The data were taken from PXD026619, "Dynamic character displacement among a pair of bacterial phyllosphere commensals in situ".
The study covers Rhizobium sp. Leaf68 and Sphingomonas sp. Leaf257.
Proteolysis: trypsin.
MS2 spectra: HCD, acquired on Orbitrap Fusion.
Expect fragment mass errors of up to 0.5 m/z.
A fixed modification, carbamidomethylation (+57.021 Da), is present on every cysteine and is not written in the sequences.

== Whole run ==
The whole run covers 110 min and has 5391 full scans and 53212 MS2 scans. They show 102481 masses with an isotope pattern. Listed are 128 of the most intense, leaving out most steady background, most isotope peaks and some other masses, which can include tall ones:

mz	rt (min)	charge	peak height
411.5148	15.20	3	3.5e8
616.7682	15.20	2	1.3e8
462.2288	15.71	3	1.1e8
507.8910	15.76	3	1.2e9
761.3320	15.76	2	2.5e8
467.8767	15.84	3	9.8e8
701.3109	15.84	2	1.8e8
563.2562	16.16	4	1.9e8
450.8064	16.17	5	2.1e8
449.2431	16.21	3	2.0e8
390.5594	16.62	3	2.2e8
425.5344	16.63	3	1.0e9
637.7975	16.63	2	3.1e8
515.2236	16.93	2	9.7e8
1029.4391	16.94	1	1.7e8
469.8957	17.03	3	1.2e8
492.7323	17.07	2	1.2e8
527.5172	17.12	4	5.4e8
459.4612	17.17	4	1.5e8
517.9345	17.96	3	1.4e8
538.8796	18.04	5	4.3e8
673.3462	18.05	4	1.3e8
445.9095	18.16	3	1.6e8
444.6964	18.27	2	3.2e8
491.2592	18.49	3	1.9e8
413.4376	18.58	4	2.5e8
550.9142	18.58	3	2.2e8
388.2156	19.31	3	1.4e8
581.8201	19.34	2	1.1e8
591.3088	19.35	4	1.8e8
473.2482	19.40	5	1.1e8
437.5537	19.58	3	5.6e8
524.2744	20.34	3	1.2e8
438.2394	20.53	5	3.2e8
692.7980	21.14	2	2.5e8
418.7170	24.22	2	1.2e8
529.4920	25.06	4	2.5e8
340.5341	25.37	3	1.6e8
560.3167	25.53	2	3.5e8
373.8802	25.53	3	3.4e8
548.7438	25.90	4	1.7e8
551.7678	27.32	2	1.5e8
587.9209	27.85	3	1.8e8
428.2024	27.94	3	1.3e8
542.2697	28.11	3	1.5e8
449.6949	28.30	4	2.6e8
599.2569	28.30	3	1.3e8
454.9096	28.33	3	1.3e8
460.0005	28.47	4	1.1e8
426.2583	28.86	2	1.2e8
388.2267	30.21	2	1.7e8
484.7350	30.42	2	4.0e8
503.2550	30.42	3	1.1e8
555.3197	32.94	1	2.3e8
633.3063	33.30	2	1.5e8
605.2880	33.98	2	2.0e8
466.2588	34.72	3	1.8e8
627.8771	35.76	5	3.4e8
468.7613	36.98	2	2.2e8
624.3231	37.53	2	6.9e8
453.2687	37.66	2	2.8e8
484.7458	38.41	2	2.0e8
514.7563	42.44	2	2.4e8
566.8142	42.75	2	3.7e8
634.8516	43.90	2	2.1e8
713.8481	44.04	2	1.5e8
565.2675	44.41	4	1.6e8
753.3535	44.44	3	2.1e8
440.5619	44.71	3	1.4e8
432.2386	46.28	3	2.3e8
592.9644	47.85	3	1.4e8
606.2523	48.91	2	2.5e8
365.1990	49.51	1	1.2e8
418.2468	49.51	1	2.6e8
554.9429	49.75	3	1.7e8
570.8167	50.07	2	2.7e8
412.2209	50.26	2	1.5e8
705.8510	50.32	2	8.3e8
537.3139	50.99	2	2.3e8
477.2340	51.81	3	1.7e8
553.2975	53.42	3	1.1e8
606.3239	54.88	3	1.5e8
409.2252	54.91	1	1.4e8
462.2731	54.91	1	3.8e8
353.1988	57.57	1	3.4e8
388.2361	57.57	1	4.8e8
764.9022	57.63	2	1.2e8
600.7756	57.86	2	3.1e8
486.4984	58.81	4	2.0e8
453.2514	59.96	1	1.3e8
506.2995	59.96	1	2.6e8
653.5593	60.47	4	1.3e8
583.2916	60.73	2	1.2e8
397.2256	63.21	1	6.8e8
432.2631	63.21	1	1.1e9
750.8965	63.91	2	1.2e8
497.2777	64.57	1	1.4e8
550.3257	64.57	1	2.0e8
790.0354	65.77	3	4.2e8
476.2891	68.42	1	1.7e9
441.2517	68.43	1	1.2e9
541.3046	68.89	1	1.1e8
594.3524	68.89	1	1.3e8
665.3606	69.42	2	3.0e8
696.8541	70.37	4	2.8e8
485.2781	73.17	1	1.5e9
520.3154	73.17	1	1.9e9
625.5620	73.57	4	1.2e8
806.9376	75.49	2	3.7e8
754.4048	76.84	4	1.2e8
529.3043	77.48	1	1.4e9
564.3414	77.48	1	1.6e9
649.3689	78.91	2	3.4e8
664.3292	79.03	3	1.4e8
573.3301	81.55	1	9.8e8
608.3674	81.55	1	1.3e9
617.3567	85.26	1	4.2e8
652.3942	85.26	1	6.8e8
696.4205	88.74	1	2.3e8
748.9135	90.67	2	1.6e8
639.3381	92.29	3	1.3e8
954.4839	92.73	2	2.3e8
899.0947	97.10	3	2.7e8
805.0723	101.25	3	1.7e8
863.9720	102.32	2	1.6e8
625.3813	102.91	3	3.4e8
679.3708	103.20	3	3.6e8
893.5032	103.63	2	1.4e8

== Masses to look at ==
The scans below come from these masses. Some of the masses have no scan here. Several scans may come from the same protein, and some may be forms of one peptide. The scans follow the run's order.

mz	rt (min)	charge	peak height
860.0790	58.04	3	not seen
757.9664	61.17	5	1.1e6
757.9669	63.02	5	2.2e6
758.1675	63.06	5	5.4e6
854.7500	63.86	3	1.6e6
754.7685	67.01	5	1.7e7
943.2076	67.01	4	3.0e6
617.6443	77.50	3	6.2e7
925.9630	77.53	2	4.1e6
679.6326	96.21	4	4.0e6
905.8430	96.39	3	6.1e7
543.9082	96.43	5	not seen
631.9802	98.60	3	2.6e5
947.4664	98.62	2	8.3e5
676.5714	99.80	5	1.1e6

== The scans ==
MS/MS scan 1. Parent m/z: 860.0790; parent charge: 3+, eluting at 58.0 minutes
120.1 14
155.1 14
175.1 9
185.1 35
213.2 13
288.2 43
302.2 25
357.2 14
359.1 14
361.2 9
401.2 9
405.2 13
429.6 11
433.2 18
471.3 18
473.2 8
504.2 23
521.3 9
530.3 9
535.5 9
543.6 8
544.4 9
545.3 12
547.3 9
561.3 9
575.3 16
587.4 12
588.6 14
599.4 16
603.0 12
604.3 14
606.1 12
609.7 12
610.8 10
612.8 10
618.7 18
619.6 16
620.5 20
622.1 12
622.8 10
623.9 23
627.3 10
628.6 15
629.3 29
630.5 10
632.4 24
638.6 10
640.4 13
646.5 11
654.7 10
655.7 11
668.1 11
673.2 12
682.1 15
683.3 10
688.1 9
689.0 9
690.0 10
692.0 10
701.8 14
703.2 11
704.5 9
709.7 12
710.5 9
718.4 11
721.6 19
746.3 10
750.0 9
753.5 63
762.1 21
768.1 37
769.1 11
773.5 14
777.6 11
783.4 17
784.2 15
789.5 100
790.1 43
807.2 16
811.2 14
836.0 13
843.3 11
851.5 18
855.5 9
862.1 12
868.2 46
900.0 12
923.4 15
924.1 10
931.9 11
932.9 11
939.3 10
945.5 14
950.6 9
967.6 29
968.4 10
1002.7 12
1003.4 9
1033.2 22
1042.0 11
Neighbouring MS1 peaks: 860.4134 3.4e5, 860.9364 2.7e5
Labelled peaks: 471.3 = y4 | 599.4 = y5 +K | 945.5 = y9 | 753.5 = y15++ | 811.2 = y16++ +D | 868.2 = y18++ +GG | 931.9 = y19++ +Q | 967.6 = y20++ +A | 1033.2 = y21++ +M | 789.5 = y24+++ +PGF | 213.2 = b2 +VI | 185.1 = a2 | 120.1 = imm F
Likeliest peptide: VIPGFMAQGGDPTGTGM[+15.9949]SGSDKPNLK - 99%

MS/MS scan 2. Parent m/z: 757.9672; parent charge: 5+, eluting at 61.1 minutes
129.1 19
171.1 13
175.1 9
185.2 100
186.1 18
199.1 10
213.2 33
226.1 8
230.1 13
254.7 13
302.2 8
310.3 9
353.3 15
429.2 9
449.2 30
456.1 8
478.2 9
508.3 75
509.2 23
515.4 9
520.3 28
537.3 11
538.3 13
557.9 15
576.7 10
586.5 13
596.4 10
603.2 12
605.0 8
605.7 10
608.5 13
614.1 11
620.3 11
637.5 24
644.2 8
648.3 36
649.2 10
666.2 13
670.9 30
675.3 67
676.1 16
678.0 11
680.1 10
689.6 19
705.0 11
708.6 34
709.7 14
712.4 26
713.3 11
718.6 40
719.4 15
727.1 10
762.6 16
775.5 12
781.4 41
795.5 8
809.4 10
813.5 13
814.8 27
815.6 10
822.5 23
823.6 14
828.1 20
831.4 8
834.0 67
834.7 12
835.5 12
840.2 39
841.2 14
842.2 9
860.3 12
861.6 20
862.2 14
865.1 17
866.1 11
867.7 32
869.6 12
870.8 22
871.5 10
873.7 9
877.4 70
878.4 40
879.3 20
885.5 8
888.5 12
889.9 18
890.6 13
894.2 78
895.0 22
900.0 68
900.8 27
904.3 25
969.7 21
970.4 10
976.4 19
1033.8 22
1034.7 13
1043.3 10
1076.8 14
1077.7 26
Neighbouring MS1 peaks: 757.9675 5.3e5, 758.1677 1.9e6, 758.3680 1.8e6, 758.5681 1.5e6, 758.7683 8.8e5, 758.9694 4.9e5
Labelled peaks: 175.1 = y1 +R | 508.3 = y4 +PHV | 637.5 = y5 +E | 708.6 = y6 +A | 822.5 = y7 +N | 969.7 = y8 +F | 840.2 = y14++ | 1033.8 = y18++ | 718.6 = y19+++ +S | 781.4 = y21+++ +GM | 834.0 = y23+++ +GT | 867.7 = y24+++ +T | 900.0 = y25+++ +P | 213.2 = b2 +VI | 310.3 = b3 +P | 185.2 = a2 | 509.2 = y4 iso1 | 709.7 = y6 iso1 | 823.6 = y7 iso1
Likeliest peptide: VIPGFM[+15.9949]AQGGDPTGTGMSGSDKPNLKQEFNAEPHVR - 65%; or VIPGFMAQGGDPTGTGM[+15.9949]SGSDKPNLKQEFNAEPHVR - 30%

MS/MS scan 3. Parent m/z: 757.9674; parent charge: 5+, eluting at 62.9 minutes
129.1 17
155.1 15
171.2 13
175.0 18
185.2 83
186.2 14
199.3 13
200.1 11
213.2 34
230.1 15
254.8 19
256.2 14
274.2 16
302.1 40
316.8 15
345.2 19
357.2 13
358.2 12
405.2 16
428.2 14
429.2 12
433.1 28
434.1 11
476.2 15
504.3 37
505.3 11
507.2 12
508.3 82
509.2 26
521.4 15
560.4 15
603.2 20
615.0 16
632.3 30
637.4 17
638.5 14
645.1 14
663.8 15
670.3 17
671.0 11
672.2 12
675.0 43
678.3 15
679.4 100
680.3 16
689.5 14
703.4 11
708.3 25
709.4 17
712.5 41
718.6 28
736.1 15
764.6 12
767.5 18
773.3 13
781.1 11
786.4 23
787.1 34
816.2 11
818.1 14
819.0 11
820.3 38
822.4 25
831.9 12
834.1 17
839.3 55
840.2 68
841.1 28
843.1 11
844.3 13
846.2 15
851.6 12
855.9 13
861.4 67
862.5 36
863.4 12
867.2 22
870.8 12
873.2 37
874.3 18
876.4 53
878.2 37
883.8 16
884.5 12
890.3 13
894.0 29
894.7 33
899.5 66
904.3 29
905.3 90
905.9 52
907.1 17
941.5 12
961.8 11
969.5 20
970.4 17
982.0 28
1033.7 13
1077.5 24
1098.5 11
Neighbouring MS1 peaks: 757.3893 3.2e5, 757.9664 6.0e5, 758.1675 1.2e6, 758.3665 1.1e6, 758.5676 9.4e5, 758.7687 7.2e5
Labelled peaks: 175.0 = y1 +R | 274.2 = y2 +V | 508.3 = y4 +PH | 637.4 = y5 +E | 708.3 = y6 +A | 822.4 = y7 +N | 969.5 = y8 +F | 1098.5 = y9 +E | 840.2 = y14++ | 1033.7 = y18++ | 820.3 = y22+++ | 839.3 = y23+++ +G | 873.2 = y24+++ +T | 905.3 = y25+++ +P | 213.2 = b2 +VI | 844.3 = b8 | 861.4 = b18++ | 256.2 = y2-H2O | 941.5 = b10-NH3 | 185.2 = a2 | 509.2 = y4 iso1
Likeliest peptide: VIPGFMAQGGDPTGTGM[+15.9949]SGSDKPNLKQEFNAEPHVR - 75%; or VIPGFM[+15.9949]AQGGDPTGTGMSGSDKPNLKQEFNAEPHVR - 25%

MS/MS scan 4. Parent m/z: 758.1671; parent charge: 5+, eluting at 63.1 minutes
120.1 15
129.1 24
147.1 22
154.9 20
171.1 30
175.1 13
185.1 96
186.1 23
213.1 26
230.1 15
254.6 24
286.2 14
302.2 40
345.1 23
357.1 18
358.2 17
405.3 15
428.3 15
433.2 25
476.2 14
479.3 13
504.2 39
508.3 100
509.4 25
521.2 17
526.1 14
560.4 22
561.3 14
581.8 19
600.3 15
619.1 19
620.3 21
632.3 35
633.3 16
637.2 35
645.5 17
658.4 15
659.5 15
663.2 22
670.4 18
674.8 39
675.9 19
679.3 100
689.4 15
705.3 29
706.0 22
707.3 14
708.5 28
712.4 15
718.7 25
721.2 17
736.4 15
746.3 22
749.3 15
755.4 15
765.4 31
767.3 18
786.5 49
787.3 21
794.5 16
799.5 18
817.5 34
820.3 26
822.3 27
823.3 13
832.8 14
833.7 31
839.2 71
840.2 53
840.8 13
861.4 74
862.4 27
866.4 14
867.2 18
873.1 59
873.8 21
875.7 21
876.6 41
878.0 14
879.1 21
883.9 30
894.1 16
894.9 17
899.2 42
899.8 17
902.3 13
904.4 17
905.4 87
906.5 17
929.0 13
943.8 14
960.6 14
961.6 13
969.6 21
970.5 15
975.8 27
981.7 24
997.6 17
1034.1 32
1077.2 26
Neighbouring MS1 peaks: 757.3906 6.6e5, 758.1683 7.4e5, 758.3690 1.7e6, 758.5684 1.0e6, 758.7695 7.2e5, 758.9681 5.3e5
Labelled peaks: 175.1 = y1 +R | 508.3 = y4 +PHV | 637.2 = y5 +E | 708.5 = y6 +A | 822.3 = y7 +N | 969.6 = y8 +F | 1077.2 = y19++ | 786.5 = y21+++ +GM[+15.9949] | 839.2 = y23+++ +GT | 873.1 = y24+++ +T | 905.4 = y25+++ +P | 213.1 = b2 +VI | 645.5 = b6 | 861.4 = b18++ | 185.1 = a2 | 120.1 = imm F | 509.4 = y4 iso1 | 823.3 = y7 iso1 | 970.5 = y8 iso1
Likeliest peptide: VIPGFMAQGGDPTGTGM[+15.9949]SGSDKPNLKQEFNAEPHVR selected as M+1 - 55%; or VIPGFM[+15.9949]AQGGDPTGTGMSGSDKPNLKQEFNAEPHVR selected as M+1 - 35%

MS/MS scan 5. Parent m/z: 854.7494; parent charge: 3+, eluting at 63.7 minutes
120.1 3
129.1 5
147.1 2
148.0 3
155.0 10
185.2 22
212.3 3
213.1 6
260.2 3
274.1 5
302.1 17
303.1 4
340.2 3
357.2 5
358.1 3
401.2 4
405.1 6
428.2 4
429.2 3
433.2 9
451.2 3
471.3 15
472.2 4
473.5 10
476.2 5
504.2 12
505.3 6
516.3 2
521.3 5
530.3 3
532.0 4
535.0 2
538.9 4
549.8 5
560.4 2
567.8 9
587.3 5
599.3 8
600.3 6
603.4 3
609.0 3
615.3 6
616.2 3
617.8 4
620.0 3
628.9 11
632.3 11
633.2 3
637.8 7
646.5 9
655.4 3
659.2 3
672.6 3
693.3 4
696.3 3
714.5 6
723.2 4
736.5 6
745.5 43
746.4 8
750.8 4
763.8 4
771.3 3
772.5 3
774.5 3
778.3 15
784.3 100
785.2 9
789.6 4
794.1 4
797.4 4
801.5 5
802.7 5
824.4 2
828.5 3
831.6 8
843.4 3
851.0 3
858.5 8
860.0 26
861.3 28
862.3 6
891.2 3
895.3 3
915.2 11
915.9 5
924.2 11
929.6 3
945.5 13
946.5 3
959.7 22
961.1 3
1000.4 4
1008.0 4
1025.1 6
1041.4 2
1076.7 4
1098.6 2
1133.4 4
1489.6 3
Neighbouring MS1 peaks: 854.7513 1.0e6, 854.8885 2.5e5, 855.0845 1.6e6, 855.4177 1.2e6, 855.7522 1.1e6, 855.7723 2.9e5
Against scan 1, this peptide measures about 15.99 Da lighter. Shared peaks include that scan's b2, y4, y5 and y9. Shifted by that mass, divided by the ion's charge: that scan's y15++ to 745.5, y18++ to 860.0, y19++ to 924.2, y20++ to 959.7, y21++ to 1025.1.
Labelled peaks: 147.1 = y1 +K | 260.2 = y2 +L | 471.3 = y4 +PN | 599.3 = y5 +K | 714.5 = y6 +D | 801.5 = y7 +S | 858.5 = y8 +G | 945.5 = y9 +S | 473.5 = y9++ | 1076.7 = y10 +M | 1133.4 = y11 +G | 646.5 = y13++ +GT | 1489.6 = y15 +PT | 745.5 = y15++ | 831.6 = y17++ +GD | 860.0 = y18++ +G | 924.2 = y19++ +Q | 959.7 = y20++ +A | 1025.1 = y21++ +M | 1098.6 = y22++ +F | 784.3 = y24+++ +PG | 213.1 = b2 +VI | 129.1 = y1-H2O | 915.2 = y19-H2O++ | 185.2 = a2 | 567.8 = y11++ or y18-H2O+++ | 120.1 = imm F | 472.2 = y4 iso1 | 946.5 = y9 iso1
Likeliest peptide: VIPGFMAQGGDPTGTGMSGSDKPNLK - 99%

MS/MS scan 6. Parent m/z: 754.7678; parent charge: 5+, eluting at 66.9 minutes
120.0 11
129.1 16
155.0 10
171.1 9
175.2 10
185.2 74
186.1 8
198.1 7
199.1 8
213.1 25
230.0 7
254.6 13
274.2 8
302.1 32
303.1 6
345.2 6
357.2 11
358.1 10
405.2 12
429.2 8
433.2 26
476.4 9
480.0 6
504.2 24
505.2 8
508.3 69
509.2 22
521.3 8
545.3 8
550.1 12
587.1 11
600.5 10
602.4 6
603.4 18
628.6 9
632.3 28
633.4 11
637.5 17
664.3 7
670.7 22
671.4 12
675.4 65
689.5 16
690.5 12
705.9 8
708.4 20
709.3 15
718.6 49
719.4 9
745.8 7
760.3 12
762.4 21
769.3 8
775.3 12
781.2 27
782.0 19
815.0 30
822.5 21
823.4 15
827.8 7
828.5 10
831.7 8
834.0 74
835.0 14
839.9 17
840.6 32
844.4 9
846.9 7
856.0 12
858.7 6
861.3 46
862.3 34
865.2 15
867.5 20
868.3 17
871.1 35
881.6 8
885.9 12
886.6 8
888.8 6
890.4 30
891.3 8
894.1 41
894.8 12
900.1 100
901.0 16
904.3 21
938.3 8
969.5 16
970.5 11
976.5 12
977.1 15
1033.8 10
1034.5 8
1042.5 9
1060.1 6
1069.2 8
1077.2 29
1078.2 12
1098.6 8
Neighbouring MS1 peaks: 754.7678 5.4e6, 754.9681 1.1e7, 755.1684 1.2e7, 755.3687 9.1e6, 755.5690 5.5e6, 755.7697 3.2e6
Labelled peaks: 175.2 = y1 +R | 274.2 = y2 +V | 508.3 = y4 +PH | 637.5 = y5 +E | 708.4 = y6 +A | 822.5 = y7 +N | 969.5 = y8 +F | 1098.6 = y9 +E | 1033.8 = y18++ | 1077.2 = y19++ +S | 718.6 = y19+++ | 834.0 = y23+++ | 900.1 = y25+++ +PT | 213.1 = b2 +VI | 844.4 = b8 | 881.6 = b19++ | 185.2 = a2 | 120.0 = imm F | 509.2 = y4 iso1 | 970.5 = y8 iso1
Likeliest peptide: VIPGFMAQGGDPTGTGMSGSDKPNLKQEFNAEPHVR - 99%

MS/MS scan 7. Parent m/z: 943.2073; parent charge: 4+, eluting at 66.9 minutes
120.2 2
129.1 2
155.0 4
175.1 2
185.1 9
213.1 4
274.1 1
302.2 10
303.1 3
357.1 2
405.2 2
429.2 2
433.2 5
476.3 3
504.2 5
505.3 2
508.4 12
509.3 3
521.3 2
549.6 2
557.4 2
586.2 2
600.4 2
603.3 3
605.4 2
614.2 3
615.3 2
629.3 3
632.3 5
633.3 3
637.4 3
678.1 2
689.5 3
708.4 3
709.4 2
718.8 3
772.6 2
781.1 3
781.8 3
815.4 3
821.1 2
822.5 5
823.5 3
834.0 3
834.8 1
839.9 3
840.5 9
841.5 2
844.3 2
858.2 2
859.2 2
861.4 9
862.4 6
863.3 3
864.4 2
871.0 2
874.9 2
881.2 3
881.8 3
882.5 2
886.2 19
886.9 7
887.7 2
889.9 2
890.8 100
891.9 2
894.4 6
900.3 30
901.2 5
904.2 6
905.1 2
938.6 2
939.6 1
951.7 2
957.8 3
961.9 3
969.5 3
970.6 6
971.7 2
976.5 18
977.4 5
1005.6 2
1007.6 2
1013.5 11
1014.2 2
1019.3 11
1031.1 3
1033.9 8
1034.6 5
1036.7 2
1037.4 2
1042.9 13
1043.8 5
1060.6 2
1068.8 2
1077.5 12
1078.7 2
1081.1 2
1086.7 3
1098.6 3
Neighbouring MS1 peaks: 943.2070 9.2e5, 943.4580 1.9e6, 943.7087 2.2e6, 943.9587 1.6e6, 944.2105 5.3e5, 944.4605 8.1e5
The same neutral mass as scan 6, at another charge and at about the same time. Shared peaks include scan 6's y1, y4, y5, y6, y7, y8, y9 and y19++.
Labelled peaks: 175.1 = y1 +R | 508.4 = y4 +PHV | 637.4 = y5 +E | 708.4 = y6 +A | 822.5 = y7 +N | 969.5 = y8 +F | 1098.6 = y9 +E | 1077.5 = y19++ | 976.5 = y28+++ | 1019.3 = y29+++ +Q | 1042.9 = y30+++ +A | 213.1 = b2 +VI | 185.1 = a2 | 120.2 = imm F | 509.3 = y4 iso1 | 709.4 = y6 iso1 | 823.5 = y7 iso1
Likeliest peptide: VIPGFMAQGGDPTGTGMSGSDKPNLKQEFNAEPHVR - 99%

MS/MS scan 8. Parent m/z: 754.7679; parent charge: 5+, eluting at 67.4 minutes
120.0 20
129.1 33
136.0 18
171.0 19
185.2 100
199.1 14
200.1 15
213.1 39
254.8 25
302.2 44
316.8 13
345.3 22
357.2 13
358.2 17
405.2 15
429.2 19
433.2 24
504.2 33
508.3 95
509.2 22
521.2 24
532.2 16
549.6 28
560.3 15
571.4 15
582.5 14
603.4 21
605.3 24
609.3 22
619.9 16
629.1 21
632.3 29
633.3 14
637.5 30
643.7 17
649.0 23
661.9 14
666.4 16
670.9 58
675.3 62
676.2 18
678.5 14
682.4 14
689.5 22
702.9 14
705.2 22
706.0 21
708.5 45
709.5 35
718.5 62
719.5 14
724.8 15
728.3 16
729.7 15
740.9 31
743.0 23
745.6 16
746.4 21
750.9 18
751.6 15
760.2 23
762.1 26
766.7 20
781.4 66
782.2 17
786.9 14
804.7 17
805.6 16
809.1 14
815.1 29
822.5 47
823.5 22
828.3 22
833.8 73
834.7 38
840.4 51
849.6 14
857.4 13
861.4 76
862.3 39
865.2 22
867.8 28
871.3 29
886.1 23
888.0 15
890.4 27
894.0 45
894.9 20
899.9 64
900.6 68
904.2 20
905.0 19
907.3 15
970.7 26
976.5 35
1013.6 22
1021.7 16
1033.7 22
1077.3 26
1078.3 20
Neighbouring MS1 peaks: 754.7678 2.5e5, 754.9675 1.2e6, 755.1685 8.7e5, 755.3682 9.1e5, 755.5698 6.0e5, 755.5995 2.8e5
Same precursor as scan 6 and at about the same time. The peaks in common include scan 6's y5, y6, y7, y18++, y19++, y19+++, y23+++ and y25+++.
Labelled peaks: 508.3 = y4 | 637.5 = y5 +E | 708.5 = y6 +A | 822.5 = y7 +N | 1033.7 = y18++ | 1077.3 = y19++ +S | 718.5 = y19+++ | 781.4 = y21+++ +GM | 833.8 = y23+++ +GT | 899.9 = y25+++ +PT | 976.5 = y28+++ +GGD | 213.1 = b2 +VI | 185.2 = a2 | 120.0 = imm F | 509.2 = y4 iso1 | 823.5 = y7 iso1
Likeliest peptide: VIPGFMAQGGDPTGTGMSGSDKPNLKQEFNAEPHVR - 90%

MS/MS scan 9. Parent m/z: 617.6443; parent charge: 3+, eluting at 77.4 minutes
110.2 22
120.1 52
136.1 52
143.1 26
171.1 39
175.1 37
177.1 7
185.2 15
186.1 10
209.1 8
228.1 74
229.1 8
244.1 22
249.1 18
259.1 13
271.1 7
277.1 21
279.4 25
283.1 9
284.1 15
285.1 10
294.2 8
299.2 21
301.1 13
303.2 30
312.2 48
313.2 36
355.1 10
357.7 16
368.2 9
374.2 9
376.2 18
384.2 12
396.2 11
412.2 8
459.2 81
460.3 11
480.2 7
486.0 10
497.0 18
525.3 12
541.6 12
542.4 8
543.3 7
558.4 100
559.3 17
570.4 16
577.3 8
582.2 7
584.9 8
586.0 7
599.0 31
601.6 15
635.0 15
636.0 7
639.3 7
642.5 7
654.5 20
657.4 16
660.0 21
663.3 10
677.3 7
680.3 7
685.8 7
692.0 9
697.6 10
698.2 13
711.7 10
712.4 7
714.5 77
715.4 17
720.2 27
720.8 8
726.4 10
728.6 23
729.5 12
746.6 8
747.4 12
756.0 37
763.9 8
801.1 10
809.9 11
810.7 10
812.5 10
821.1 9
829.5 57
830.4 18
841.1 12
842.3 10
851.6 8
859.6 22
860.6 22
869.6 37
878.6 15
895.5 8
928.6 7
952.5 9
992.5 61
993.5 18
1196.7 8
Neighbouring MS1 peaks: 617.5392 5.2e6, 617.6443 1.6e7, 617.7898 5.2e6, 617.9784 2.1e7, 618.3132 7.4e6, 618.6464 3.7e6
Labelled peaks: 175.1 = y1 +R | 312.2 = y2 +H | 459.2 = y3 +F | 558.4 = y4 +V | 657.4 = y5 +V | 714.5 = y6 +G | 357.7 = y6++ | 829.5 = y7 +D | 992.5 = y8 +Y | 497.0 = y8++ | 570.4 = y9++ +F | 1196.7 = y10 +G | 599.0 = y10++ | 663.3 = y11++ +E | 720.8 = y12++ +N | 756.0 = y13++ +A | 841.1 = y15++ +GL | 869.6 = y16++ +G | 171.1 = b2 +IG | 228.1 = b3 +G | 412.2 = b5 +LA | 859.6 = b9 | 294.2 = y2-H2O | 143.1 = a2 | 384.2 = a5 | 812.5 = y14++ or y7-NH3 | 110.2 = imm H | 120.1 = imm F | 136.1 = imm Y | 460.3 = y3 iso1 | 559.3 = y4 iso1 | 715.4 = y6 iso1 | 830.4 = y7 iso1 | 993.5 = y8 iso1
Likeliest peptide: IGGLANEGFYDGVVFHR - 99%

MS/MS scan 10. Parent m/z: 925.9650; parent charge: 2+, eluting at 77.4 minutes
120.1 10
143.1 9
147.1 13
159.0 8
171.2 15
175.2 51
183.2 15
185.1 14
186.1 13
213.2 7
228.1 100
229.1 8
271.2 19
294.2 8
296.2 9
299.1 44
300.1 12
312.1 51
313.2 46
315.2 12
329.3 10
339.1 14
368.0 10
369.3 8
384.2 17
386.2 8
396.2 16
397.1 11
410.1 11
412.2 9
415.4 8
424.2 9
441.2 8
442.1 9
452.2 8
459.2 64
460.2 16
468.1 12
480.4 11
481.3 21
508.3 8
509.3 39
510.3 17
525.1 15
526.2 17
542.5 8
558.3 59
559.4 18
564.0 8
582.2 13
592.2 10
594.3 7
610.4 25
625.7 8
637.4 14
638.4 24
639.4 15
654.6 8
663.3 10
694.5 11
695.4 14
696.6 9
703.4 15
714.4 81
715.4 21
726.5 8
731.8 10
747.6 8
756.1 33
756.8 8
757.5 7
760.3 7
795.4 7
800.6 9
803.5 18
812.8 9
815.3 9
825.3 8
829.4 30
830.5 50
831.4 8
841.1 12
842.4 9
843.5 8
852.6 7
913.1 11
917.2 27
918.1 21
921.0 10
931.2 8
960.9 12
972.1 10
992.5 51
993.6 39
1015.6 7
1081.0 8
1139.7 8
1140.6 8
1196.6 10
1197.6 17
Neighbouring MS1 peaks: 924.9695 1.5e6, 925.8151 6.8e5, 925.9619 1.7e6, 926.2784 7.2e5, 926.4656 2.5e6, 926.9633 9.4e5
Same neutral mass as scan 9, in a different charge state and at about the same time. Recurring here: that scan's y4, y6, y7, y8, y10, y11++, y13++ and y15++.
Labelled peaks: 175.2 = y1 +R | 312.1 = y2 +H | 459.2 = y3 +F | 558.3 = y4 +V | 714.4 = y6 +GV | 829.4 = y7 +D | 992.5 = y8 +Y | 1139.7 = y9 +F | 1196.6 = y10 +G | 663.3 = y11++ +E | 756.1 = y13++ +AN | 841.1 = y15++ +GL | 171.2 = b2 +IG | 228.1 = b3 +G | 412.2 = b5 +LA | 294.2 = y2-H2O | 441.2 = y3-H2O | 508.3 = b6-H2O | 509.3 = b6-NH3 | 637.4 = b7-H2O | 638.4 = b7-NH3 | 695.4 = b8-NH3 | 842.4 = b9-NH3 | 143.1 = a2 | 384.2 = a5 | 917.2 = precursor-H2O++ | 120.1 = imm F | 460.2 = y3 iso1 | 510.3 = b6-NH3 iso1 | 559.4 = y4 iso1 | 715.4 = y6 iso1 | 993.6 = y8 iso1
Likeliest peptide: IGGLANEGFYDGVVFHR - 99%

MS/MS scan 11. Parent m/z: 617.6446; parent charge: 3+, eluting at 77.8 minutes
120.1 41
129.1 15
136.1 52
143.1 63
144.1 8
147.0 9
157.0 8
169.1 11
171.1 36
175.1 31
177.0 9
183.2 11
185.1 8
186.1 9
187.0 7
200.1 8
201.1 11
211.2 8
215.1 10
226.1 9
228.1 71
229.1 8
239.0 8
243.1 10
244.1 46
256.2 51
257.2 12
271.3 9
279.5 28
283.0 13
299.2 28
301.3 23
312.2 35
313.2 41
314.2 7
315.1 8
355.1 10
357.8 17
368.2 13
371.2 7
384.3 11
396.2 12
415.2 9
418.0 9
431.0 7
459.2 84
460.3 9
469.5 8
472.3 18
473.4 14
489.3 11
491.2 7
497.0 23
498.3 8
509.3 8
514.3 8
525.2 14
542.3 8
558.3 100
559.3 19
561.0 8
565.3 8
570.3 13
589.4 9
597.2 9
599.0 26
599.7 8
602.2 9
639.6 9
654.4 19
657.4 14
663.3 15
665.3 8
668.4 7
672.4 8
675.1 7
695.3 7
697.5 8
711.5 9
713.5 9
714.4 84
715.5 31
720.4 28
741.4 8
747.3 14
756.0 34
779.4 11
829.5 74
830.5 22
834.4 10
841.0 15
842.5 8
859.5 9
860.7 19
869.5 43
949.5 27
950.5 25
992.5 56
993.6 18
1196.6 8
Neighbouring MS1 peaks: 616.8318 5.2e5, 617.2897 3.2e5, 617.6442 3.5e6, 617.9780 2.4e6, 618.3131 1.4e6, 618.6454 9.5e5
Same precursor as scan 9 and at about the same time. Recurring here: that scan's y9++, y10, y10++, y11++, y12++, y13++, y15++ and y16++.
Labelled peaks: 175.1 = y1 +R | 312.2 = y2 +H | 459.2 = y3 +F | 558.3 = y4 +V | 657.4 = y5 +V | 714.4 = y6 +G | 357.8 = y6++ | 829.5 = y7 +D | 415.2 = y7++ | 992.5 = y8 +Y | 497.0 = y8++ | 570.3 = y9++ +F | 1196.6 = y10 +G | 599.0 = y10++ | 663.3 = y11++ +E | 720.4 = y12++ +N | 756.0 = y13++ +A | 841.0 = y15++ +GL | 869.5 = y16++ +G | 171.1 = b2 +IG | 228.1 = b3 +G | 859.5 = b9 | 509.3 = b6-NH3 | 695.3 = b8-NH3 | 842.5 = b9-NH3 | 143.1 = a2 | 200.1 = a3 | 313.2 = a4 | 384.3 = a5 | 120.1 = imm F | 136.1 = imm Y | 460.3 = y3 iso1 | 559.3 = y4 iso1 | 715.5 = y6 iso1 | 830.5 = y7 iso1 | 993.6 = y8 iso1
Likeliest peptide: IGGLANEGFYDGVVFHR - 99%

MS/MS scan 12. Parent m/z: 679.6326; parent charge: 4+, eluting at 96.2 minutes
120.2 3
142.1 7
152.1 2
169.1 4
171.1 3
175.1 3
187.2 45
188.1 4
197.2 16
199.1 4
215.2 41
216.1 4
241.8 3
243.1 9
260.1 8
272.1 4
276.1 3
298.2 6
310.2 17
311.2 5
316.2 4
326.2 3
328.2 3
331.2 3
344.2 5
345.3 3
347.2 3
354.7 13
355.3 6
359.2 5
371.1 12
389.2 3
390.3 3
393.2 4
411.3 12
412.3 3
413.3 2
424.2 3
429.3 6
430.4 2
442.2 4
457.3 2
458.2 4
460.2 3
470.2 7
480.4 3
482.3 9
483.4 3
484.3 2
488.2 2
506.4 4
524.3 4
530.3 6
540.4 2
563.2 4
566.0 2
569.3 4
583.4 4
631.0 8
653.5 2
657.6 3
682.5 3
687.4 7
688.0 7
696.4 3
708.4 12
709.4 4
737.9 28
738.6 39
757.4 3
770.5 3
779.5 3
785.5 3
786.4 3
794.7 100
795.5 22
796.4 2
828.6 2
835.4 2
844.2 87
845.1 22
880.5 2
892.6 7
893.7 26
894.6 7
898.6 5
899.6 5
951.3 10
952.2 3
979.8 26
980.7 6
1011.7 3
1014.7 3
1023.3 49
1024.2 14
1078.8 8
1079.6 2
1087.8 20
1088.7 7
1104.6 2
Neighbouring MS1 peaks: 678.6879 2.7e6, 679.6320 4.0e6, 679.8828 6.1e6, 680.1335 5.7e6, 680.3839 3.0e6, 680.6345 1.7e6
Labelled peaks: 175.1 = y1 +R | 482.3 = y4 +HVA | 708.4 = y6 +PE | 354.7 = y6++ | 779.5 = y7 +A | 892.6 = y8 +L | 1104.6 = y10 +PD | 737.9 = y13++ +TLR | 794.7 = y14++ +I | 844.2 = y15++ +V | 893.7 = y16++ +V | 951.3 = y17++ +D | 979.8 = y18++ +G | 1023.3 = y19++ +S | 1087.8 = y20++ +E | 215.2 = b2 +LT | 429.3 = b4 +LT | 197.2 = b2-H2O | 310.2 = b3-H2O | 411.3 = b4-H2O | 187.2 = a2 | 412.3 = b4-H2O iso1 | 430.4 = b4 iso1 | 483.4 = y4 iso1 | 709.4 = y6 iso1
Likeliest peptide: LTLTLESGDVVITLRPDLAPEHVAR - 99%

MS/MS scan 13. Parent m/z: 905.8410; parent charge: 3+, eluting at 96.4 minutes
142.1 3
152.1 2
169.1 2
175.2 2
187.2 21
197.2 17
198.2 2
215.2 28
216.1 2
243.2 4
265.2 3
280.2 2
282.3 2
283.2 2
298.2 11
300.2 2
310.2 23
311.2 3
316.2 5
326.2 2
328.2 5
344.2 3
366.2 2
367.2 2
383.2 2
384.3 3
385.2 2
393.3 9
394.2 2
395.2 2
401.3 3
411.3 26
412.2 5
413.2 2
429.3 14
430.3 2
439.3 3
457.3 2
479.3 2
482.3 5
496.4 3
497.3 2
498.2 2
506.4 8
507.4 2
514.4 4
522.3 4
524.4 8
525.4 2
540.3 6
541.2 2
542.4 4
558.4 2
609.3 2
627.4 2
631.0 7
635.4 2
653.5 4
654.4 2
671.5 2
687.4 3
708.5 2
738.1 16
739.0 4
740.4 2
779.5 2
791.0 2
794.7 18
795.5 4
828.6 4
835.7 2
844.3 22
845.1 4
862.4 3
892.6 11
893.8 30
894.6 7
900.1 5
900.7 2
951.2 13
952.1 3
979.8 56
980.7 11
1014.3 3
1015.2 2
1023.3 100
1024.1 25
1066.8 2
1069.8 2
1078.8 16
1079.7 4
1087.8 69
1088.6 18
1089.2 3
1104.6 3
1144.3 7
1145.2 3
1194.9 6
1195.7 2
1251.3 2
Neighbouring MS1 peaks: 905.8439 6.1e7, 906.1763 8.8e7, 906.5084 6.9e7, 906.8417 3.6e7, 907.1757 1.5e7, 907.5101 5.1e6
Same neutral mass as scan 12, at another charge and at about the same time. The peaks in common include that scan's y13++, y14++, y15++, y16++, y17++, y18++, y19++ and y20++.
Labelled peaks: 482.3 = y4 | 708.5 = y6 +PE | 892.6 = y8 +LA | 1104.6 = y10 +PD | 687.4 = y12++ +LR | 738.1 = y13++ +T | 794.7 = y14++ +I | 844.3 = y15++ +V | 893.8 = y16++ +V | 951.2 = y17++ +D | 979.8 = y18++ +G | 1023.3 = y19++ +S | 1087.8 = y20++ +E | 1144.3 = y21++ +L | 1194.9 = y22++ +T | 215.2 = b2 +LT | 429.3 = b4 +LT | 542.4 = b5 +L | 671.5 = b6 +E | 1078.8 = y20-H2O++ | 197.2 = b2-H2O | 310.2 = b3-H2O | 411.3 = b4-H2O | 187.2 = a2 | 412.2 = b4-H2O iso1 | 430.3 = b4 iso1
Likeliest peptide: LTLTLESGDVVITLRPDLAPEHVAR - 99%

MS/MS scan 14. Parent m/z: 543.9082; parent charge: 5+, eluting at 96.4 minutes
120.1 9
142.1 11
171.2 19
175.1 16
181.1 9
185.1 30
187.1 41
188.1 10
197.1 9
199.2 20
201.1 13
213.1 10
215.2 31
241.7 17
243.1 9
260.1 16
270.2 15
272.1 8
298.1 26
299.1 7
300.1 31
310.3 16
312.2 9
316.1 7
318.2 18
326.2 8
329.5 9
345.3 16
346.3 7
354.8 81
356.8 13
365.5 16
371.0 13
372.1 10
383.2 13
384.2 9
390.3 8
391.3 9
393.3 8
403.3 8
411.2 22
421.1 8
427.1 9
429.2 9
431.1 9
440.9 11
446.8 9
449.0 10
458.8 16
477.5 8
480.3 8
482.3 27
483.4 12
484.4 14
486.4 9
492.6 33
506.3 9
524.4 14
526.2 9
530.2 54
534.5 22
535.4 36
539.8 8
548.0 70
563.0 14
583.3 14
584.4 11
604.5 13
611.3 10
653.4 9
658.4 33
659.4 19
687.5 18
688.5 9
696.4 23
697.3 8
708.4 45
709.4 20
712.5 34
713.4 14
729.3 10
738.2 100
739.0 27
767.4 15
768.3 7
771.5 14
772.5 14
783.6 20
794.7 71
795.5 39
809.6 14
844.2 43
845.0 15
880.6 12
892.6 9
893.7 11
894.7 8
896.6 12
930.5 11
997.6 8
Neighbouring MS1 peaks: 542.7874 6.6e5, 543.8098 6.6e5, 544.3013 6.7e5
Same neutral mass as scan 12, in a different charge state and at about the same time. The peaks in common include scan 12's y4, y6, y6++, y8, y13++, y14++, y15++ and y16++.
Labelled peaks: 175.1 = y1 +R | 345.3 = y3 +VA | 482.3 = y4 +H | 611.3 = y5 +E | 708.4 = y6 +P | 354.8 = y6++ | 390.3 = y7++ +A | 892.6 = y8 +L | 687.5 = y12++ | 738.2 = y13++ +T | 492.6 = y13+++ | 794.7 = y14++ +I | 530.2 = y14+++ | 844.2 = y15++ +V | 893.7 = y16++ +V | 215.2 = b2 +LT | 429.2 = b4 +LT | 930.5 = b9 | 197.1 = b2-H2O | 310.3 = b3-H2O | 411.2 = b4-H2O | 187.1 = a2 | 300.1 = a3 | 653.4 = b6-H2O or y18+++ | 709.4 = y6 iso1
Likeliest peptide: LTLTLESGDVVITLRPDLAPEHVAR - 99%

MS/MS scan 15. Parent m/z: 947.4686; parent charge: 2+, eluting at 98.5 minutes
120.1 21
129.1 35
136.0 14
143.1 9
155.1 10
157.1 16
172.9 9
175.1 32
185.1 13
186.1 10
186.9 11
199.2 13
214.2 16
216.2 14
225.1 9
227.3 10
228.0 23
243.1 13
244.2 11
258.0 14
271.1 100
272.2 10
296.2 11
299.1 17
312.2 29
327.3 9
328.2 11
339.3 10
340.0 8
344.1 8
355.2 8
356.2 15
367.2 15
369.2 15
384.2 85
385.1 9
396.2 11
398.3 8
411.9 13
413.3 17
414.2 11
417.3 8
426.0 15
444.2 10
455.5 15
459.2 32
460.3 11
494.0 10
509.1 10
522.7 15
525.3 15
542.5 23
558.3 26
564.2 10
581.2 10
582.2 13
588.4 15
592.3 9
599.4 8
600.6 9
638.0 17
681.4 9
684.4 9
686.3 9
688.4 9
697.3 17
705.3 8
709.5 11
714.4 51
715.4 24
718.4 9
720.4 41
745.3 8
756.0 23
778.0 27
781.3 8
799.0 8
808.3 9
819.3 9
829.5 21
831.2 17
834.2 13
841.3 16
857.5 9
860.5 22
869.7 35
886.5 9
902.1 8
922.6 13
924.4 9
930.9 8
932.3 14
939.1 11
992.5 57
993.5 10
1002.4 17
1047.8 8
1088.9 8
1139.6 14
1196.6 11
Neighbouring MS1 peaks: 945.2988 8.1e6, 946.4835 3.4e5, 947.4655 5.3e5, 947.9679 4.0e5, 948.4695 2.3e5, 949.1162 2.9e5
Relative to scan 10, this peptide measures about 43.01 Da heavier. Shared peaks include scan 10's y3, y4, y6, y7, y8, y9, y10 and y13++. Moved by the same mass: that scan's b2 to 214.2, b3 to 271.1.
Labelled peaks: 175.1 = y1 +R | 312.2 = y2 +H | 459.2 = y3 +F | 558.3 = y4 +V | 714.4 = y6 +GV | 829.5 = y7 +D | 992.5 = y8 +Y | 1139.6 = y9 +F | 1196.6 = y10 +G | 720.4 = y12++ +NE | 756.0 = y13++ +A | 869.7 = y16++ +GGL | 157.1 = b1 +[+43.0058]-I | 214.2 = b2 +G | 271.1 = b3 +G | 384.2 = b4 +L | 129.1 = a1 | 243.1 = a3 | 120.1 = imm F | 136.0 = imm Y | 385.1 = b4 iso1 | 460.3 = y3 iso1 | 715.4 = y6 iso1 | 993.5 = y8 iso1
Likeliest peptide: [+43.0058]-IGGLANEGFYDGVVFHR - 90%

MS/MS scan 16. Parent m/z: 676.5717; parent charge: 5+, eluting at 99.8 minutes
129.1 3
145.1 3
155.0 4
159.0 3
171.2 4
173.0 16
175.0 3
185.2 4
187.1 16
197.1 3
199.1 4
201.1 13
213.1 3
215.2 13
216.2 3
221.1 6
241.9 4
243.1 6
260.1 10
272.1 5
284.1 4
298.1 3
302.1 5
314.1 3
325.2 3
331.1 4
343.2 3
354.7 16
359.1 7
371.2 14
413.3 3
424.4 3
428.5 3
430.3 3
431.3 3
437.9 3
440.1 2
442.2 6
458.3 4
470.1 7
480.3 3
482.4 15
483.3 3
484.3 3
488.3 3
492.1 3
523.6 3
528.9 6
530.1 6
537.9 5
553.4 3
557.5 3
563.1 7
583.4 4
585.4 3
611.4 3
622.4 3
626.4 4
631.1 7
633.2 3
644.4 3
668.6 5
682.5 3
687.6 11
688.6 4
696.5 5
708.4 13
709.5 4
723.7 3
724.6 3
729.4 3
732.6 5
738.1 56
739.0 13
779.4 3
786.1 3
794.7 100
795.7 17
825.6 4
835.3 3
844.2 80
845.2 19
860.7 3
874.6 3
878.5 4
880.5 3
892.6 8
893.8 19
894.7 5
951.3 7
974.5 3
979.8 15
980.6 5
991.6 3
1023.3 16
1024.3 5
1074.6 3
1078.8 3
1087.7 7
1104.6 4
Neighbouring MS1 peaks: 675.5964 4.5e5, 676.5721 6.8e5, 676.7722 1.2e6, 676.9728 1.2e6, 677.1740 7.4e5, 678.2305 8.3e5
Compared with scan 14, this peptide measures about 663.32 Da heavier. Shared peaks include that scan's y6, y6++, y8, y12++, y13++, y14++, y15++ and y16++. Shifted by that mass: that scan's b2 to 878.5 (b8 here).
Labelled peaks: 482.4 = y4 | 611.4 = y5 +E | 708.4 = y6 +P | 354.7 = y6++ | 779.4 = y7 +A | 892.6 = y8 +L | 1104.6 = y10 +PD | 687.6 = y12++ +LR | 738.1 = y13++ +T | 794.7 = y14++ +I | 844.2 = y15++ +V | 893.8 = y16++ +V | 979.8 = y18++ +GD | 1023.3 = y19++ +S | 201.1 = b2 +AE | 302.1 = b3 +T | 878.5 = b8 | 991.6 = b9 +L | 173.0 = a2 or y3++ | 483.3 = y4 iso1 | 709.5 = y6 iso1
Likeliest peptide: AETFSKLTLTLESGDVVITLRPDLAPEHVAR - 99%

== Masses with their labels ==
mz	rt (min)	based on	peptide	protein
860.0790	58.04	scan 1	VIPGFMAQGGDPTGTGM[+15.9949]SGSDKPNLK	Peptidyl-prolyl cis-trans isomerase (A0A147IMZ6)
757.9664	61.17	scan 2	VIPGFM[+15.9949]AQGGDPTGTGMSGSDKPNLKQEFNAEPHVR (site uncertain)	Peptidyl-prolyl cis-trans isomerase (A0A147IMZ6)
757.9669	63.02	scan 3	VIPGFMAQGGDPTGTGM[+15.9949]SGSDKPNLKQEFNAEPHVR (site uncertain)	Peptidyl-prolyl cis-trans isomerase (A0A147IMZ6)
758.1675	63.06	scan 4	VIPGFMAQGGDPTGTGM[+15.9949]SGSDKPNLKQEFNAEPHVR selected as M+1 (site uncertain)	Peptidyl-prolyl cis-trans isomerase (A0A147IMZ6)
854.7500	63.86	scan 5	VIPGFMAQGGDPTGTGMSGSDKPNLK	Peptidyl-prolyl cis-trans isomerase (A0A147IMZ6)
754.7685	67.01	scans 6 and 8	VIPGFMAQGGDPTGTGMSGSDKPNLKQEFNAEPHVR	Peptidyl-prolyl cis-trans isomerase (A0A147IMZ6)
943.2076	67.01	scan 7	VIPGFMAQGGDPTGTGMSGSDKPNLKQEFNAEPHVR	Peptidyl-prolyl cis-trans isomerase (A0A147IMZ6)
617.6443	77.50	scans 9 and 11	IGGLANEGFYDGVVFHR	Peptidyl-prolyl cis-trans isomerase (A0A147IMZ6)
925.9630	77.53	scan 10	IGGLANEGFYDGVVFHR	Peptidyl-prolyl cis-trans isomerase (A0A147IMZ6)
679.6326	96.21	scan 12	LTLTLESGDVVITLRPDLAPEHVAR	Peptidyl-prolyl cis-trans isomerase (A0A147IMZ6)
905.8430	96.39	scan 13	LTLTLESGDVVITLRPDLAPEHVAR	Peptidyl-prolyl cis-trans isomerase (A0A147IMZ6)
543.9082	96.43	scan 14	LTLTLESGDVVITLRPDLAPEHVAR	Peptidyl-prolyl cis-trans isomerase (A0A147IMZ6)
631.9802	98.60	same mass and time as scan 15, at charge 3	[+43.0058]-IGGLANEGFYDGVVFHR	Peptidyl-prolyl cis-trans isomerase (A0A147IMZ6)
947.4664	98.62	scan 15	[+43.0058]-IGGLANEGFYDGVVFHR	Peptidyl-prolyl cis-trans isomerase (A0A147IMZ6)
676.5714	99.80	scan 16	AETFSKLTLTLESGDVVITLRPDLAPEHVAR	Peptidyl-prolyl cis-trans isomerase (A0A147IMZ6)

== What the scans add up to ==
- Scans 1, 2, 3, 4, 5, 6, 7, 8, 9, 10, 11, 12, 13, 14, 15 and 16: 5 peptides of Peptidyl-prolyl cis-trans isomerase (HKX05_11175, A0A147IMZ6, Sphingomonas sanguinis). These scans cover residues 2-85 of its 151 residues.